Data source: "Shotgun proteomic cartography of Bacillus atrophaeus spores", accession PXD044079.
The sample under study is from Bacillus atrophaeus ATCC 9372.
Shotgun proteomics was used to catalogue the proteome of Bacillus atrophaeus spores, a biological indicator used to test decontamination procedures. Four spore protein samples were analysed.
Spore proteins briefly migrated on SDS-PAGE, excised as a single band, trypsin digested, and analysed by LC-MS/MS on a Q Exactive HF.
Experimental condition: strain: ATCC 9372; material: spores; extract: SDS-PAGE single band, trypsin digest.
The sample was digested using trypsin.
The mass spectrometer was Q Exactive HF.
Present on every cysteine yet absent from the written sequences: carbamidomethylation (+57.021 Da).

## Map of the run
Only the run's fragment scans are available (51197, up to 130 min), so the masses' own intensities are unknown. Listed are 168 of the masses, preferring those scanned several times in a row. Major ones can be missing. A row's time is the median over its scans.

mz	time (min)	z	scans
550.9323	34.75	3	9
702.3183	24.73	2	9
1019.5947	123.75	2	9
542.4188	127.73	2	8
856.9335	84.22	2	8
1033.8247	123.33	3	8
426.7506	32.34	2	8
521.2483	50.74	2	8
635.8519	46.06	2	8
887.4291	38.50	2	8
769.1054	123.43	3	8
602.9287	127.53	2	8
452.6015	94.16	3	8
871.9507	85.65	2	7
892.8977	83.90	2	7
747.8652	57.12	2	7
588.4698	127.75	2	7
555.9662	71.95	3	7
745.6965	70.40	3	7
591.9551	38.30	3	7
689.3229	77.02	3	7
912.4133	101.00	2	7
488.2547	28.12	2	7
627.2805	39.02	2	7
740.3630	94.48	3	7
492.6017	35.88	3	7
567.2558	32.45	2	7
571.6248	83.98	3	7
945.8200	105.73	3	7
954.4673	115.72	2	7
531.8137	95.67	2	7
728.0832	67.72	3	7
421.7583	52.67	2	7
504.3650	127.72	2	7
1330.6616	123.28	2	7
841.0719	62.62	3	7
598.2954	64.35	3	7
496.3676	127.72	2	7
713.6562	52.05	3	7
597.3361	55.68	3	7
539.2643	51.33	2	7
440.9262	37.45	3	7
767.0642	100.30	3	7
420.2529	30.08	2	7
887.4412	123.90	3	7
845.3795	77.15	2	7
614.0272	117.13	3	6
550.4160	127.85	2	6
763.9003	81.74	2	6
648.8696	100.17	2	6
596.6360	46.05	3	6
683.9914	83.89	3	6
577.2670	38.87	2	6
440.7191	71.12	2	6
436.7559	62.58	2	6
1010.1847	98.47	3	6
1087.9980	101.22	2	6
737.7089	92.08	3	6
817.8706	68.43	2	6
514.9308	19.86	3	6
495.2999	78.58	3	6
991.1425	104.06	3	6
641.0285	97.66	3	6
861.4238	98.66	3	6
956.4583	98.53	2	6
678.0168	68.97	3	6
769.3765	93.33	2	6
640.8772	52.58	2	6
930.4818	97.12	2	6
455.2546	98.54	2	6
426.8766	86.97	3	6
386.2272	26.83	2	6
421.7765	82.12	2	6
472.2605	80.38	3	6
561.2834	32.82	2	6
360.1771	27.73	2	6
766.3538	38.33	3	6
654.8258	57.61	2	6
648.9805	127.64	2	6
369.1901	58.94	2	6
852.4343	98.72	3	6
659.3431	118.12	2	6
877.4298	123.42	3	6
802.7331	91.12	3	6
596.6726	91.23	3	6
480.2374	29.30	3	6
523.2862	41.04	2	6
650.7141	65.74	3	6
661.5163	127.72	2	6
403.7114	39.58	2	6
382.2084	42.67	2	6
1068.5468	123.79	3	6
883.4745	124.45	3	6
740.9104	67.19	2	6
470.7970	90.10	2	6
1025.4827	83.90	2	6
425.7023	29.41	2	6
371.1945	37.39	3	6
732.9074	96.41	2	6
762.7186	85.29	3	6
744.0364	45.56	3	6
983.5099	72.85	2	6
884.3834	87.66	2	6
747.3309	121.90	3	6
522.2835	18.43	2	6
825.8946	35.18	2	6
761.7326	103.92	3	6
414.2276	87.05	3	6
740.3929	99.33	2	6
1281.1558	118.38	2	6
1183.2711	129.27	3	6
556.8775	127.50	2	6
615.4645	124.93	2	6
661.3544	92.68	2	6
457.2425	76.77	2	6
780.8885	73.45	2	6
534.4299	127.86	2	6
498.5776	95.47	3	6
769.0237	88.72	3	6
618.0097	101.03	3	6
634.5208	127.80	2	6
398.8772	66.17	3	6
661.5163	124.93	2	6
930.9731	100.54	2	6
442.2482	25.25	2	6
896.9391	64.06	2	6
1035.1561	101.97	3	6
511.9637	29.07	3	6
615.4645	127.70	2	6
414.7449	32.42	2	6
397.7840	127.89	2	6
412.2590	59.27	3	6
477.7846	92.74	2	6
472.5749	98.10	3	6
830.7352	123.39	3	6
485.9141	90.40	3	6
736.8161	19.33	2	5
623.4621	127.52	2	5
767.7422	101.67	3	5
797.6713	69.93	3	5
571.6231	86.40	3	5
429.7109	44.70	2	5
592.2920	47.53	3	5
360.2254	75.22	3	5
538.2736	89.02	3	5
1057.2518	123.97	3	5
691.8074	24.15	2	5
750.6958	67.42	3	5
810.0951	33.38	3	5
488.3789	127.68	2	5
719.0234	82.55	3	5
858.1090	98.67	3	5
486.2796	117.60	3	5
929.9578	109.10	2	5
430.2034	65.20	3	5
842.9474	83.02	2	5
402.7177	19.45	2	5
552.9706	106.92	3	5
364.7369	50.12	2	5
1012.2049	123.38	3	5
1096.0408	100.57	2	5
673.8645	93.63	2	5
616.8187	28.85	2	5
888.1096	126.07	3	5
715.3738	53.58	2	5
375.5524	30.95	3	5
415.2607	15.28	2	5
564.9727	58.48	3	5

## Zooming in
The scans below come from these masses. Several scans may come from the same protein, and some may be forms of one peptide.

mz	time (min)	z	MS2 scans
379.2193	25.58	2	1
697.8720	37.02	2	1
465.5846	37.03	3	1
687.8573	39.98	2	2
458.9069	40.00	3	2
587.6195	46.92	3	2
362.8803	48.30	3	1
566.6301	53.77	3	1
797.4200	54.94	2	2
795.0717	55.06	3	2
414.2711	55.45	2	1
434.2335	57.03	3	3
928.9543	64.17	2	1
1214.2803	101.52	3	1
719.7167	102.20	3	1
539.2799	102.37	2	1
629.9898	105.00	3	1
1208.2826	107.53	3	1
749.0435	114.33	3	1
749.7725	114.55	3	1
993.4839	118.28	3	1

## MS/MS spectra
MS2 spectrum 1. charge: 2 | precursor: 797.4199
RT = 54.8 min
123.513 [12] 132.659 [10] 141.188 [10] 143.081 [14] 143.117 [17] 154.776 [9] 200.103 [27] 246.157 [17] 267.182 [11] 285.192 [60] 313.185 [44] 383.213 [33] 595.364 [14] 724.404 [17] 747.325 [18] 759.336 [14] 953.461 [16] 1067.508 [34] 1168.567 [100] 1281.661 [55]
Proposed peptide: AAGIITNNDEVIHAR [0.99]
Protein: NAD(FAD) dehydrogenase (BATR1942_12820, A0ABM5M085)
Annotated peaks:
y2	246.157
y3	383.213
y5	595.364
y6	724.404
y8	953.461
y9	1067.508
y10	1168.567
y11	1281.661
b2	143.081
b3	200.103
b4	313.185
a4	285.192

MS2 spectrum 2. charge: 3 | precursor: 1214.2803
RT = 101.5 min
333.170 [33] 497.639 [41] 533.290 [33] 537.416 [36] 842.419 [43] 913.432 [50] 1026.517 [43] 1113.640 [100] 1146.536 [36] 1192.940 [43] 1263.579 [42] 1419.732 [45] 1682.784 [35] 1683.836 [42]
Proposed peptide: LTQAFHGSAITDEENKTITYTGM[Oxidation]PSGILLTVEGK at M+2 [0.55]
Protein: UPF0173 metal-dependent hydrolase BATR1942_12435 (BATR1942_12435, A0ABM5LZS8), if the peptide is right
Annotated peaks:
y3	333.170
y5	533.290
y11	1113.640
b8	842.419
b10	1026.517
b23^2+	1263.579
b17-18^2+	913.432

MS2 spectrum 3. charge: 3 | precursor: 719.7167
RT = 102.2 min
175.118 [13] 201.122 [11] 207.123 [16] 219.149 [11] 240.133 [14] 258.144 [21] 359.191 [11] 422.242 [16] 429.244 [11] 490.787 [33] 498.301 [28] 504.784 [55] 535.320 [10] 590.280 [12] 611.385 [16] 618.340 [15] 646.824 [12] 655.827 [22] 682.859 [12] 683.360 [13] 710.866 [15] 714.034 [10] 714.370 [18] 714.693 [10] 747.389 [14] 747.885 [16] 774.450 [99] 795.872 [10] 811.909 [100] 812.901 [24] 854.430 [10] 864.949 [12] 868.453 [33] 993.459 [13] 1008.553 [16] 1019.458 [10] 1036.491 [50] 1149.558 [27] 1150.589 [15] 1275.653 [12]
Proposed peptide: LRIDLYPHINEEELFQK [0.99]
Protein: NAD(FAD) dehydrogenase (BATR1942_12820, A0ABM5M085)
Annotated peaks:
y3	422.242
y4	535.320
y8	1036.491
y9	1149.558
b4	498.301
b5	611.385
b6	774.450
b8	1008.553
b8^2+	504.784
b10^2+	618.340
b11^2+	682.859
b12^2+	747.389
b13^2+	811.909
b14^2+	868.453
y2-17	258.144
y8-17	1019.458
prec-17^3+	714.034
b11^2+ 13C	683.360
prec-17^3+ 13C	714.370
b12^2+ 13C	747.885

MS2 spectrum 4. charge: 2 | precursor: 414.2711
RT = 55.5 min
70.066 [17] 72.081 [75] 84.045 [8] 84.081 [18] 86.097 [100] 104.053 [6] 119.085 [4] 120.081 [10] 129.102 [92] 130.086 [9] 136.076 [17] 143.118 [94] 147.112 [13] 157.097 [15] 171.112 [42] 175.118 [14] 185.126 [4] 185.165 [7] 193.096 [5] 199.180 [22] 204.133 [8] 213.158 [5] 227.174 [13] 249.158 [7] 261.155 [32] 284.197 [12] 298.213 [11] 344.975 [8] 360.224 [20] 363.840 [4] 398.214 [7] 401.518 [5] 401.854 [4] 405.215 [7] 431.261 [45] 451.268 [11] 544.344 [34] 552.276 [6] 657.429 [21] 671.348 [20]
Proposed peptide: AVIIAVGGK [0.99]
Protein: NAD(FAD) dehydrogenase (BATR1942_12820, A0ABM5M085)
Annotated peaks:
y1	147.112
y2	204.133
y3	261.155
y4	360.224
y5	431.261
y6	544.344
y7	657.429
b2	171.112
b3	284.197
y1-18	129.102
y1-17	130.086
a2	143.118
VG internal	157.097
IA internal	185.126
VI-28 internal	185.165
II-28 internal	199.180
VI internal	213.158
II internal	227.174
IIA internal	298.213
imm. V	72.081
imm. K-17	84.081
imm. L/I	86.097

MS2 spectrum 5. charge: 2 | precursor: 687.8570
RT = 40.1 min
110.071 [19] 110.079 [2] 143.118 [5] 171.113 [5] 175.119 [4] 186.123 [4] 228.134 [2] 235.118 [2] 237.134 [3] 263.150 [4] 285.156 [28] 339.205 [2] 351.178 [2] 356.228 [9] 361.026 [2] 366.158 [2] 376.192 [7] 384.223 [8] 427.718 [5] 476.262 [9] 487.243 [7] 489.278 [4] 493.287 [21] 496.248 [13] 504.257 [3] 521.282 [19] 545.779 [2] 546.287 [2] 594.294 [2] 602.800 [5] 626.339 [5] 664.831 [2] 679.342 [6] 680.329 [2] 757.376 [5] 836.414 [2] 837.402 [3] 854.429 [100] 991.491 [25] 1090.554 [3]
Proposed peptide: GLNVHPMHIGGSR [0.99]
Protein: UPF0173 metal-dependent hydrolase BATR1942_12435 (BATR1942_12435, A0ABM5LZS8)
Annotated peaks:
y1	175.119
y4	376.192
y5	489.278
y6	626.339
y7	757.376
y8	854.429
y8^2+	427.718
y9	991.491
y9^2+	496.248
y10	1090.554
y10^2+	545.779
y11^2+	602.800
b2	171.113
b3	285.156
b4	384.223
b5	521.282
y8-18	836.414
y8-17	837.402
y9-18^2+	487.243
y11-17^2+	594.294
b5-17	504.257
a2	143.118
a4	356.228
a5	493.287
prec-17^2+	679.342
LN internal	228.134
HP internal	235.118
VH internal	237.134
NVH internal	351.178
HPM internal	366.158
imm. H	110.071

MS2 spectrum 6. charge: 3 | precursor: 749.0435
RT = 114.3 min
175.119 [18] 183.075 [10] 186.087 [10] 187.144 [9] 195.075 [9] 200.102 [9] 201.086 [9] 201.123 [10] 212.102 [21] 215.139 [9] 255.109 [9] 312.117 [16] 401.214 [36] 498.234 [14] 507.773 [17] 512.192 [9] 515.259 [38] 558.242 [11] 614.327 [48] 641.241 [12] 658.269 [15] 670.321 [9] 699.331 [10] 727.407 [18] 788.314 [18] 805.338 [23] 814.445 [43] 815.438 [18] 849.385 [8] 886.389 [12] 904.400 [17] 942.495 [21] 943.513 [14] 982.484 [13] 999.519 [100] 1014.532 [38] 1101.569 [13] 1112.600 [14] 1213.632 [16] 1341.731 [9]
Proposed peptide: QAEAEEFVQTLGQSLVNPER [0.99]
Protein: Pur operon repressor (BATR1942_18845, A0ABM5M3S4)
Annotated peaks:
y1	175.119
y3	401.214
y4	515.259
y5	614.327
y6	727.407
y7	814.445
y8	942.495
y9	999.519
y10	1112.600
y11	1213.632
y12	1341.731
b2	200.102
b6	658.269
b7	805.338
b8	904.400
y4-17	498.234
y9-17	982.484
b2-17	183.075
b3-17	312.117
b5-17	512.192
b6-17	641.241
b7-17	788.314
b8-18	886.389
GQ internal	186.087
TL-28 internal	187.144
AE internal	201.086
SL internal	201.123
NP internal	212.102
TL internal	215.139

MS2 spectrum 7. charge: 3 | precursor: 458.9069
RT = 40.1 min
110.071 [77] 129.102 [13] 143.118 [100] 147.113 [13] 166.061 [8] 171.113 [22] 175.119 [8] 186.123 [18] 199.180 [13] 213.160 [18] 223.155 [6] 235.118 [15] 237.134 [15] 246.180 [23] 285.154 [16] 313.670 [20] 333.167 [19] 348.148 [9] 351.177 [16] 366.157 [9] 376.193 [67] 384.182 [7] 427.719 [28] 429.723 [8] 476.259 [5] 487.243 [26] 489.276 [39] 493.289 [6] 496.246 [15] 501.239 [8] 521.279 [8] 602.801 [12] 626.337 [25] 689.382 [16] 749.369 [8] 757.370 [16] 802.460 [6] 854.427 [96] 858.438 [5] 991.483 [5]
Same neutral mass as scan 5, in a different charge state and at about the same time. The peaks in common include scan 5's y5, y6, y7, y8, y8^2+, y9, y9^2+ and y11^2+.
Proposed peptide: GLNVHPMHIGGSR [0.99]
Protein: UPF0173 metal-dependent hydrolase BATR1942_12435 (BATR1942_12435, A0ABM5LZS8)
Annotated peaks:
y1	175.119
y4	376.193
y5	489.276
y6	626.337
y6^2+	313.670
y7	757.370
y8	854.427
y8^2+	427.719
y9	991.483
y9^2+	496.246
y11^2+	602.801
b2	171.113
b3	285.154
b5	521.279
b7	749.369
y9-18^2+	487.243
a2	143.118
a5	493.289
HP internal	235.118
VH internal	237.134
NVH internal	351.177
HPM internal	366.157
imm. H	110.071

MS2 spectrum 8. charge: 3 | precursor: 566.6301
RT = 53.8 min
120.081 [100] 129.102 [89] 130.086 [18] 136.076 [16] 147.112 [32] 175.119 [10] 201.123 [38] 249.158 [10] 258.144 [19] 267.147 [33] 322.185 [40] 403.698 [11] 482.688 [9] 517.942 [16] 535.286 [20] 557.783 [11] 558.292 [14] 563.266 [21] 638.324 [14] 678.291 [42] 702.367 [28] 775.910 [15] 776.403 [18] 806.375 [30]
Proposed peptide: FFKENLLKN[Deamidated]GETEK [0.99]
Protein: Pur operon repressor (BATR1942_18845, A0ABM5M3S4)
Annotated peaks:
y1	147.112
y5	563.266
y6	678.291
y7	806.375
y7^2+	403.698
y11^2+	638.324
y12^2+	702.367
y13^2+	775.910
y1-18	129.102
y1-17	130.086
y2-18	258.144
a2	267.147
imm. F	120.081

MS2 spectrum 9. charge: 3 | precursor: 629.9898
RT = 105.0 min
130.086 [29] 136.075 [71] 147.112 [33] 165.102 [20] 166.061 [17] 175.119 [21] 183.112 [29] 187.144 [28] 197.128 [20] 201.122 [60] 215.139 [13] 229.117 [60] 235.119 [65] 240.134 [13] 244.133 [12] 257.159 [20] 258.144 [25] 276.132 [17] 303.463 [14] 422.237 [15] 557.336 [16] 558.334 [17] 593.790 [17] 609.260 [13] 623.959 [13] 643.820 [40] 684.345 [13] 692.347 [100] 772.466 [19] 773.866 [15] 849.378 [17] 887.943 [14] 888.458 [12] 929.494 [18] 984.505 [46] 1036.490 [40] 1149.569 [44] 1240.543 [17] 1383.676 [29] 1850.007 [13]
Against scan 3, this peptide measures about 269.18 Da lighter. Shared peaks include that scan's y3, y8 and y9. Shifted by that mass: scan 3's b4 to 229.117 (b2 here).
Proposed peptide: IDLYPHINEEELFQK [0.99]
Protein: NAD(FAD) dehydrogenase (BATR1942_12820, A0ABM5M085)
Annotated peaks:
y1	147.112
y3	422.237
y8	1036.490
y9	1149.569
y10^2+	643.820
y11	1383.676
y11^2+	692.347
y12^2+	773.866
y14^2+	887.943
b2	229.117
y1-17	130.086
y2-18	257.159
y2-17	258.144
a2	201.122
PH internal	235.119
FQ internal	276.132
imm. Y	136.075

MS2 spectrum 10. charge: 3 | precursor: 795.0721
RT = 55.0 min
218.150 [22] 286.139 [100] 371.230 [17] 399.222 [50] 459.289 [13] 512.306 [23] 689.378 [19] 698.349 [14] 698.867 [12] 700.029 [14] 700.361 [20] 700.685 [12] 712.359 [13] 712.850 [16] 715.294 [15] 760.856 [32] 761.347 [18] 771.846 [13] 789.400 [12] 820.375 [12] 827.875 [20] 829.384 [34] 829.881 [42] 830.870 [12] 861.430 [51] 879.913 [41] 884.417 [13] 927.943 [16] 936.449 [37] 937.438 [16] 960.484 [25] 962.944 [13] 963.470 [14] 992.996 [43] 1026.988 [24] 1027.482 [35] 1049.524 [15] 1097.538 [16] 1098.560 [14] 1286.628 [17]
Proposed peptide: ADVILLTHGHNDHVGDTEQIAK [0.99]
Protein: UPF0173 metal-dependent hydrolase BATR1942_12435 (BATR1942_12435, A0ABM5LZS8)
Annotated peaks:
y2	218.150
y4	459.289
y6	689.378
y8	861.430
y9	960.484
y10	1097.538
y14^2+	760.856
y15^2+	829.384
y16^2+	879.913
y17^2+	936.449
y18^2+	992.996
y19^2+	1049.524
y19^3+	700.029
b3	286.139
b4	399.222
b5	512.306
b12	1286.628
b13^2+	712.359
b18^2+	962.944
b19^2+	1026.988
y15-18^2+	820.375
y17-17^2+	927.943
a4	371.230
prec-17^3+	789.400
y19^3+ 13C	700.361
y15^2+ 13C	829.881
b19^2+ 13C	1027.482

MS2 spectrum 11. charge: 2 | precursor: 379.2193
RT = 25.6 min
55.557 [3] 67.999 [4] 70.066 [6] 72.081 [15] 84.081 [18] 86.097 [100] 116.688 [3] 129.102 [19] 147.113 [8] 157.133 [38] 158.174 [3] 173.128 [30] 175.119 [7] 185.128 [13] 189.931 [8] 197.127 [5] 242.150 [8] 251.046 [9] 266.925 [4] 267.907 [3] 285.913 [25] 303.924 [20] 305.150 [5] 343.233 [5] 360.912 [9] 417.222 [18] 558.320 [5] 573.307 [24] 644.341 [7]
Proposed peptide: LAGVNAGR [0.99]
Protein: NAD(FAD) dehydrogenase (BATR1942_12820, A0ABM5M085)
Annotated peaks:
y1	175.119
y4	417.222
y6	573.307
y7	644.341
b2	185.128
b3	242.150
a2	157.133
imm. V	72.081
imm. L/I	86.097

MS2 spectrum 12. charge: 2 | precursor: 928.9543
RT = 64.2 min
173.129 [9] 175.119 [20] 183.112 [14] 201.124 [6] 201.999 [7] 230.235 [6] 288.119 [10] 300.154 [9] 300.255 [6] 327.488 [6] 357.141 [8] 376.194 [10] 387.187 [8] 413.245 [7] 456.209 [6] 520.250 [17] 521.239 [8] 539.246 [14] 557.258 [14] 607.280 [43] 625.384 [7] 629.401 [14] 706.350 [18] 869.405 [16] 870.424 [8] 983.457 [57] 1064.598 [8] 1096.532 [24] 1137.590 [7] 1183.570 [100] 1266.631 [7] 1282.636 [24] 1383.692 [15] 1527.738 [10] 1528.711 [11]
Proposed peptide: VTEGSTVSINYVSGSSNR [0.99]
Protein: Pur operon repressor (BATR1942_18845, A0ABM5M3S4)
Annotated peaks:
y1	175.119
y3	376.194
y5	520.250
y6	607.280
y7	706.350
y8	869.405
y9	983.457
y10	1096.532
y11	1183.570
y12	1282.636
y13	1383.692
y15	1527.738
b2	201.124
b4	387.187
b2-18	183.112
b5-18	456.209
b6-18	557.258
a2	173.129
TEG internal	288.119

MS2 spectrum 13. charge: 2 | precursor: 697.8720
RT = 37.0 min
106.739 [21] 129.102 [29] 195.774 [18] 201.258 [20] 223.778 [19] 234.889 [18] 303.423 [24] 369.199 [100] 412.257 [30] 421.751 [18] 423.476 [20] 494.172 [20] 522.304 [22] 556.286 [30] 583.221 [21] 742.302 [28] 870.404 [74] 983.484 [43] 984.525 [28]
Proposed peptide: LGIQLKEEDHGR [0.90]
Protein: NAD(FAD) dehydrogenase (BATR1942_12820, A0ABM5M085)
Annotated peaks:
y3	369.199
y6	742.302
y7	870.404
y8	983.484
y9^2+	556.286
b4	412.257

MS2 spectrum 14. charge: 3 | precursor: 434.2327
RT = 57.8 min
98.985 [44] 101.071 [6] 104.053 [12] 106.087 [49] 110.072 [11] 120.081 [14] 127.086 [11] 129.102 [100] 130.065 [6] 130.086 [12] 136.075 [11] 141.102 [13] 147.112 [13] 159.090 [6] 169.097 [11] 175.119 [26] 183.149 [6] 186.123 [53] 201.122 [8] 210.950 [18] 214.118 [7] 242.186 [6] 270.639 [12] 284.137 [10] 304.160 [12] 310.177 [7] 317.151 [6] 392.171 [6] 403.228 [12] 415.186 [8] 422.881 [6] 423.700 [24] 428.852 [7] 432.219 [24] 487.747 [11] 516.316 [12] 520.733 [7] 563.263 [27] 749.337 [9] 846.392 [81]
Proposed peptide: NVLKPWMQER [0.99]
Protein: NAD(FAD) dehydrogenase (BATR1942_12820, A0ABM5M085)
Annotated peaks:
y1	175.119
y2	304.160
y3	432.219
y4	563.263
y5	749.337
y6	846.392
y6^2+	423.700
y7^2+	487.747
b2	214.118
b3-17	310.177
a2	186.123
LK internal	242.186
PW internal	284.137
imm. Q	101.071
imm. M	104.053
imm. W	159.090

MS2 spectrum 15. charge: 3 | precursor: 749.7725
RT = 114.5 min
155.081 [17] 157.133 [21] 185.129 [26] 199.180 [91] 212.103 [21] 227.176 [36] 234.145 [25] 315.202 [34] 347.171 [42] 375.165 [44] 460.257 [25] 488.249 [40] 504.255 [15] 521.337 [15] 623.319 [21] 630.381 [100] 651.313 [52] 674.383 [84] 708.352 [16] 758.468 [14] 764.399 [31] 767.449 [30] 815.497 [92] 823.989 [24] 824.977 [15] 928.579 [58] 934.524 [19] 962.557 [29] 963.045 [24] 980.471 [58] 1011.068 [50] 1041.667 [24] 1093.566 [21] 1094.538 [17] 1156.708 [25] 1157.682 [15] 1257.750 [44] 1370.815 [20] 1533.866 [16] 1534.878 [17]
Proposed peptide: ILPGGYLYLTDILGKPSVLSK [0.99]
Protein: Pur operon repressor (BATR1942_18845, A0ABM5M3S4)
Annotated peaks:
y2	234.145
y6	630.381
y7	758.468
y8	815.497
y9	928.579
y10	1041.667
y10^2+	521.337
y12	1257.750
y13	1370.815
y14^2+	767.449
y15^2+	823.989
y19^2+	1011.068
y19^3+	674.383
b2	227.176
a2	199.180
PG internal	155.081
PGG internal	212.103
PGGY internal	375.165
PGGYL internal	488.249
PGGYLY internal	651.313

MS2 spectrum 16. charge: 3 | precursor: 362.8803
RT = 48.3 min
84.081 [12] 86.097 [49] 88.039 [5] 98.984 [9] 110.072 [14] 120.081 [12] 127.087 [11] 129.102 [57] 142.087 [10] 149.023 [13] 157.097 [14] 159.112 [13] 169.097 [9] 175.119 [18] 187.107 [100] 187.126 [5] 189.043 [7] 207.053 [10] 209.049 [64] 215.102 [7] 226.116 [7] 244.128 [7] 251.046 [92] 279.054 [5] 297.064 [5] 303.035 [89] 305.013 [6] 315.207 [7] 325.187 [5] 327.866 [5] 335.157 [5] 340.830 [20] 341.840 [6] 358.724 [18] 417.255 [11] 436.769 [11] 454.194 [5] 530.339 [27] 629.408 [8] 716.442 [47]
Proposed peptide: DVGVSVLNKR [0.99]
Protein: NAD(FAD) dehydrogenase (BATR1942_12820, A0ABM5M085)
Annotated peaks:
y1	175.119
y3	417.255
y4	530.339
y5	629.408
y5^2+	315.207
y6	716.442
y6^2+	358.724
y8^2+	436.769
b2	215.102
a1	88.039
a2	187.107
a3	244.128
imm. K-17	84.081
imm. L/I	86.097

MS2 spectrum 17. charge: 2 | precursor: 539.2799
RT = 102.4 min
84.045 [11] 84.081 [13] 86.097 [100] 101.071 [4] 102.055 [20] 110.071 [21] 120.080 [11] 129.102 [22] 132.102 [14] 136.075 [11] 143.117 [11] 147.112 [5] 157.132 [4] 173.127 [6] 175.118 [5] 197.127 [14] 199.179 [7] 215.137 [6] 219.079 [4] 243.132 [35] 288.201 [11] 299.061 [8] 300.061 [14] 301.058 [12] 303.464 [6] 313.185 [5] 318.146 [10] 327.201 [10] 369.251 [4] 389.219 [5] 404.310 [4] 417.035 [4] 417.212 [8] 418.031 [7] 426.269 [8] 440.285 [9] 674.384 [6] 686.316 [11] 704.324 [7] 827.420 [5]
Proposed peptide: VM[Oxidation]AVGETIEL [0.65]
Protein: UPF0173 metal-dependent hydrolase BATR1942_12435 (BATR1942_12435, A0ABM5LZS8), if the peptide is right
Annotated peaks:
y1	132.102
b3	318.146
b4	417.212
b7	704.324
y2-18	243.132
b7-18	686.316
a4	389.219
imm. E-18	84.045
imm. L/I	86.097
imm. E	102.055

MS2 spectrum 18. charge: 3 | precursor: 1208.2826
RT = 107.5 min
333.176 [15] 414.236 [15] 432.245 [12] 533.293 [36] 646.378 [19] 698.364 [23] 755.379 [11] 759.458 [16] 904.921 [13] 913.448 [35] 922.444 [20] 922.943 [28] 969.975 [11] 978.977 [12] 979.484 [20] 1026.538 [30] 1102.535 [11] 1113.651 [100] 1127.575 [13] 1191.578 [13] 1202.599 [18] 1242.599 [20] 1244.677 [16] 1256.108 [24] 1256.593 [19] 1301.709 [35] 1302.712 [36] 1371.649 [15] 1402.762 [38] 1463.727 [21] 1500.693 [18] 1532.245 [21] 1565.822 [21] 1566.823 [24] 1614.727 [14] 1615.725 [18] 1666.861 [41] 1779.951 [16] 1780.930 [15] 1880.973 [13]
Proposed peptide: LTQAFHGSAITDEENKTITYTGMPSGILLTVEGK [0.99]
Protein: UPF0173 metal-dependent hydrolase BATR1942_12435 (BATR1942_12435, A0ABM5LZS8)
Annotated peaks:
y3	333.176
y4	432.245
y5	533.293
y6	646.378
y7	759.458
y11	1113.651
y12	1244.677
y13	1301.709
y14	1402.762
y15	1565.822
y16	1666.861
y17	1779.951
y18	1880.973
b4	414.236
b6	698.364
b7	755.379
b9	913.448
b10	1026.538
b11	1127.575
b12	1242.599
b13	1371.649
b14	1500.693
b15	1614.727
b17^2+	922.444
b18^2+	978.977
b18-18^2+	969.975
b20-17^2+	1102.535
prec-17^3+	1202.599
b17^2+ 13C	922.943
b18^2+ 13C	979.484
y13 13C	1302.712
y15 13C	1566.823
b15 13C	1615.725

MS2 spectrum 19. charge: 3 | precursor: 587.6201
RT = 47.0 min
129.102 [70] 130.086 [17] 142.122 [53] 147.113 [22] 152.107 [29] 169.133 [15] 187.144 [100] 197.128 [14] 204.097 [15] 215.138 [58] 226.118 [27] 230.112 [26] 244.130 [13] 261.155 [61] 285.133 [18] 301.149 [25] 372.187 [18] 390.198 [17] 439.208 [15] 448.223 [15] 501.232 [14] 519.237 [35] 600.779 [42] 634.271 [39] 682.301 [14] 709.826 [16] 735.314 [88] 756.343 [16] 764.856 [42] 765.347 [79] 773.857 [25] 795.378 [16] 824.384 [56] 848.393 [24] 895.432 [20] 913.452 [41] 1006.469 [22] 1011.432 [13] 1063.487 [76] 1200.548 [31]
Proposed peptide: LTQAFHGSAITDEENK [0.99]
Protein: UPF0173 metal-dependent hydrolase BATR1942_12435 (BATR1942_12435, A0ABM5LZS8)
Annotated peaks:
y1	147.113
y2	261.155
y3	390.198
y4	519.237
y5	634.271
y6	735.314
y7	848.393
y9	1006.469
y10	1063.487
y11	1200.548
y11^2+	600.779
y13^2+	709.826
y14^2+	773.857
y15^2+	824.384
b2	215.138
b9	913.452
y1-18	129.102
y1-17	130.086
y2-17	244.130
y3-18	372.187
y4-18	501.232
y14-18^2+	764.856
y14-17^2+	765.347
b2-18	197.128
b9-18	895.432
b9-18^2+	448.223
a2	187.144
TQ internal	230.112
FH internal	285.133
TQA internal	301.149

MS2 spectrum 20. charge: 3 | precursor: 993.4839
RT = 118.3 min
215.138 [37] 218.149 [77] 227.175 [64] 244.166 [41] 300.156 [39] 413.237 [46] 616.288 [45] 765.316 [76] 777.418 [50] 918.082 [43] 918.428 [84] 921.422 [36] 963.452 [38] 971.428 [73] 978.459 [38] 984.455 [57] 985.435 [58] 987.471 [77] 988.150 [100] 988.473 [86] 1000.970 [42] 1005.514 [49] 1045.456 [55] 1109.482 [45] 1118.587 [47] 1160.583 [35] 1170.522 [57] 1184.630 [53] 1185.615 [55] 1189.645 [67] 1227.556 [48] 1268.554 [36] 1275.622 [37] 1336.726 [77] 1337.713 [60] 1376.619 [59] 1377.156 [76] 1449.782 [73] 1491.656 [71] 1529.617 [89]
Proposed peptide: LIGELNHIDLAFLPIGDNFTMGPEDAK, carrying a potassium ion in place of a proton (+37.956 Da) at an undetermined site [0.40]
Protein: UPF0173 metal-dependent hydrolase BATR1942_12435 (BATR1942_12435, A0ABM5LZS8), if the peptide is right
Annotated peaks:
y2	218.149
y6	616.288
y10	1109.482
y14	1529.617
y14^2+	765.316
y18^2+	987.471
y25^2+	1376.619
y25^3+	918.082
b2	227.175
b4	413.237
b7	777.418
b9	1005.514
b11	1189.645
b12	1336.726
b13	1449.782
y18-18^2+	978.459

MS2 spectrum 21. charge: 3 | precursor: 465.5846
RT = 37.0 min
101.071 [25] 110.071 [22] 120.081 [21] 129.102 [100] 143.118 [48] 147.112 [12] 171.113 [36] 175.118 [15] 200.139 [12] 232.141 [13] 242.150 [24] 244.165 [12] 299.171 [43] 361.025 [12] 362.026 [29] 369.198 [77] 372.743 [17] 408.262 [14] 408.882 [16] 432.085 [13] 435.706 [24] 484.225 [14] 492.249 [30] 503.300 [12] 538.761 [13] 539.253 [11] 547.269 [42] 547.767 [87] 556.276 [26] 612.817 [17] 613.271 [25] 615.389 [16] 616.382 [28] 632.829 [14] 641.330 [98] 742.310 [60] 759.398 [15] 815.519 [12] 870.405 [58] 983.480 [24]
Same neutral mass as scan 13, at another charge and at about the same time. Recurring here: that scan's y3, y6, y7, y8 and y9^2+.
Proposed peptide: LGIQLKEEDHGR [0.99]
Protein: NAD(FAD) dehydrogenase (BATR1942_12820, A0ABM5M085)
Annotated peaks:
y1	175.118
y2	232.141
y3	369.198
y4	484.225
y5	613.271
y6	742.310
y7	870.405
y7^2+	435.706
y8	983.480
y8^2+	492.249
y9^2+	556.276
y10^2+	612.817
y10^3+	408.882
y11^2+	641.330
b2	171.113
y9-18^2+	547.269
y9-17^2+	547.767
a2	143.118
IQ internal	242.150
GIQ internal	299.171
imm. Q	101.071
imm. H	110.071

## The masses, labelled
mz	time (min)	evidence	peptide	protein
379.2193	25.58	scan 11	LAGVNAGR	NAD(FAD) dehydrogenase (A0ABM5M085)
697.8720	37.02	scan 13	LGIQLKEEDHGR	NAD(FAD) dehydrogenase (A0ABM5M085)
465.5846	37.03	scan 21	LGIQLKEEDHGR	NAD(FAD) dehydrogenase (A0ABM5M085)
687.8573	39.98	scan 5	GLNVHPMHIGGSR	UPF0173 metal-dependent hydrolase BATR1942_12435 (A0ABM5LZS8)
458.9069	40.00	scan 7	GLNVHPMHIGGSR	UPF0173 metal-dependent hydrolase BATR1942_12435 (A0ABM5LZS8)
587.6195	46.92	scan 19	LTQAFHGSAITDEENK	UPF0173 metal-dependent hydrolase BATR1942_12435 (A0ABM5LZS8)
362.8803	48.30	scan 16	DVGVSVLNKR	NAD(FAD) dehydrogenase (A0ABM5M085)
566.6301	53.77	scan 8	FFKENLLKN[Deamidated]GETEK	Pur operon repressor (A0ABM5M3S4)
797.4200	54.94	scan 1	AAGIITNNDEVIHAR	NAD(FAD) dehydrogenase (A0ABM5M085)
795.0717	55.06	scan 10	ADVILLTHGHNDHVGDTEQIAK	UPF0173 metal-dependent hydrolase BATR1942_12435 (A0ABM5LZS8)
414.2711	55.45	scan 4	AVIIAVGGK	NAD(FAD) dehydrogenase (A0ABM5M085)
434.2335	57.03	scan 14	NVLKPWMQER	NAD(FAD) dehydrogenase (A0ABM5M085)
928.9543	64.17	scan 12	VTEGSTVSINYVSGSSNR	Pur operon repressor (A0ABM5M3S4)
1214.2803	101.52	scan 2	LTQAFHGSAITDEENKTITYTGM[Oxidation]PSGILLTVEGK at M+2 (uncertain)	UPF0173 metal-dependent hydrolase BATR1942_12435 (A0ABM5LZS8), if the peptide is right
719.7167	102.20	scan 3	LRIDLYPHINEEELFQK	NAD(FAD) dehydrogenase (A0ABM5M085)
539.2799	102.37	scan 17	VM[Oxidation]AVGETIEL (uncertain)	UPF0173 metal-dependent hydrolase BATR1942_12435 (A0ABM5LZS8), if the peptide is right
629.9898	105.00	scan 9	IDLYPHINEEELFQK	NAD(FAD) dehydrogenase (A0ABM5M085)
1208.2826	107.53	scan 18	LTQAFHGSAITDEENKTITYTGMPSGILLTVEGK	UPF0173 metal-dependent hydrolase BATR1942_12435 (A0ABM5LZS8)
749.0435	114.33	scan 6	QAEAEEFVQTLGQSLVNPER	Pur operon repressor (A0ABM5M3S4)
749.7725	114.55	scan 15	ILPGGYLYLTDILGKPSVLSK	Pur operon repressor (A0ABM5M3S4)
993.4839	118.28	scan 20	LIGELNHIDLAFLPIGDNFTMGPEDAK, carrying a potassium ion in place of a proton (+37.956 Da) at an undetermined site (only a guess)	UPF0173 metal-dependent hydrolase BATR1942_12435 (A0ABM5LZS8), if the peptide is right

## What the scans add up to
- Scans 1, 3, 4, 9, 11, 13, 14, 16 and 21: 8 peptides of NAD(FAD) dehydrogenase (BATR1942_12820, A0ABM5M085). These scans cover residues 91-102, 144-167, 218-227, 269-285, 300-309 and 409-416 of its 422 residues.
- Scans 5, 7, 10, 18 and 19: 4 peptides of UPF0173 metal-dependent hydrolase BATR1942_12435 (BATR1942_12435, A0ABM5LZS8). These scans cover residues 41-62, 82-94 and 103-136 of its 227 residues. Scans 2, 17 and 20 may belong here too.
- Scans 6, 8, 12 and 15: 4 peptides of Pur operon repressor (BATR1942_18845, A0ABM5M3S4). These scans cover residues 77-117, 165-182 and 272-285 of its 285 residues.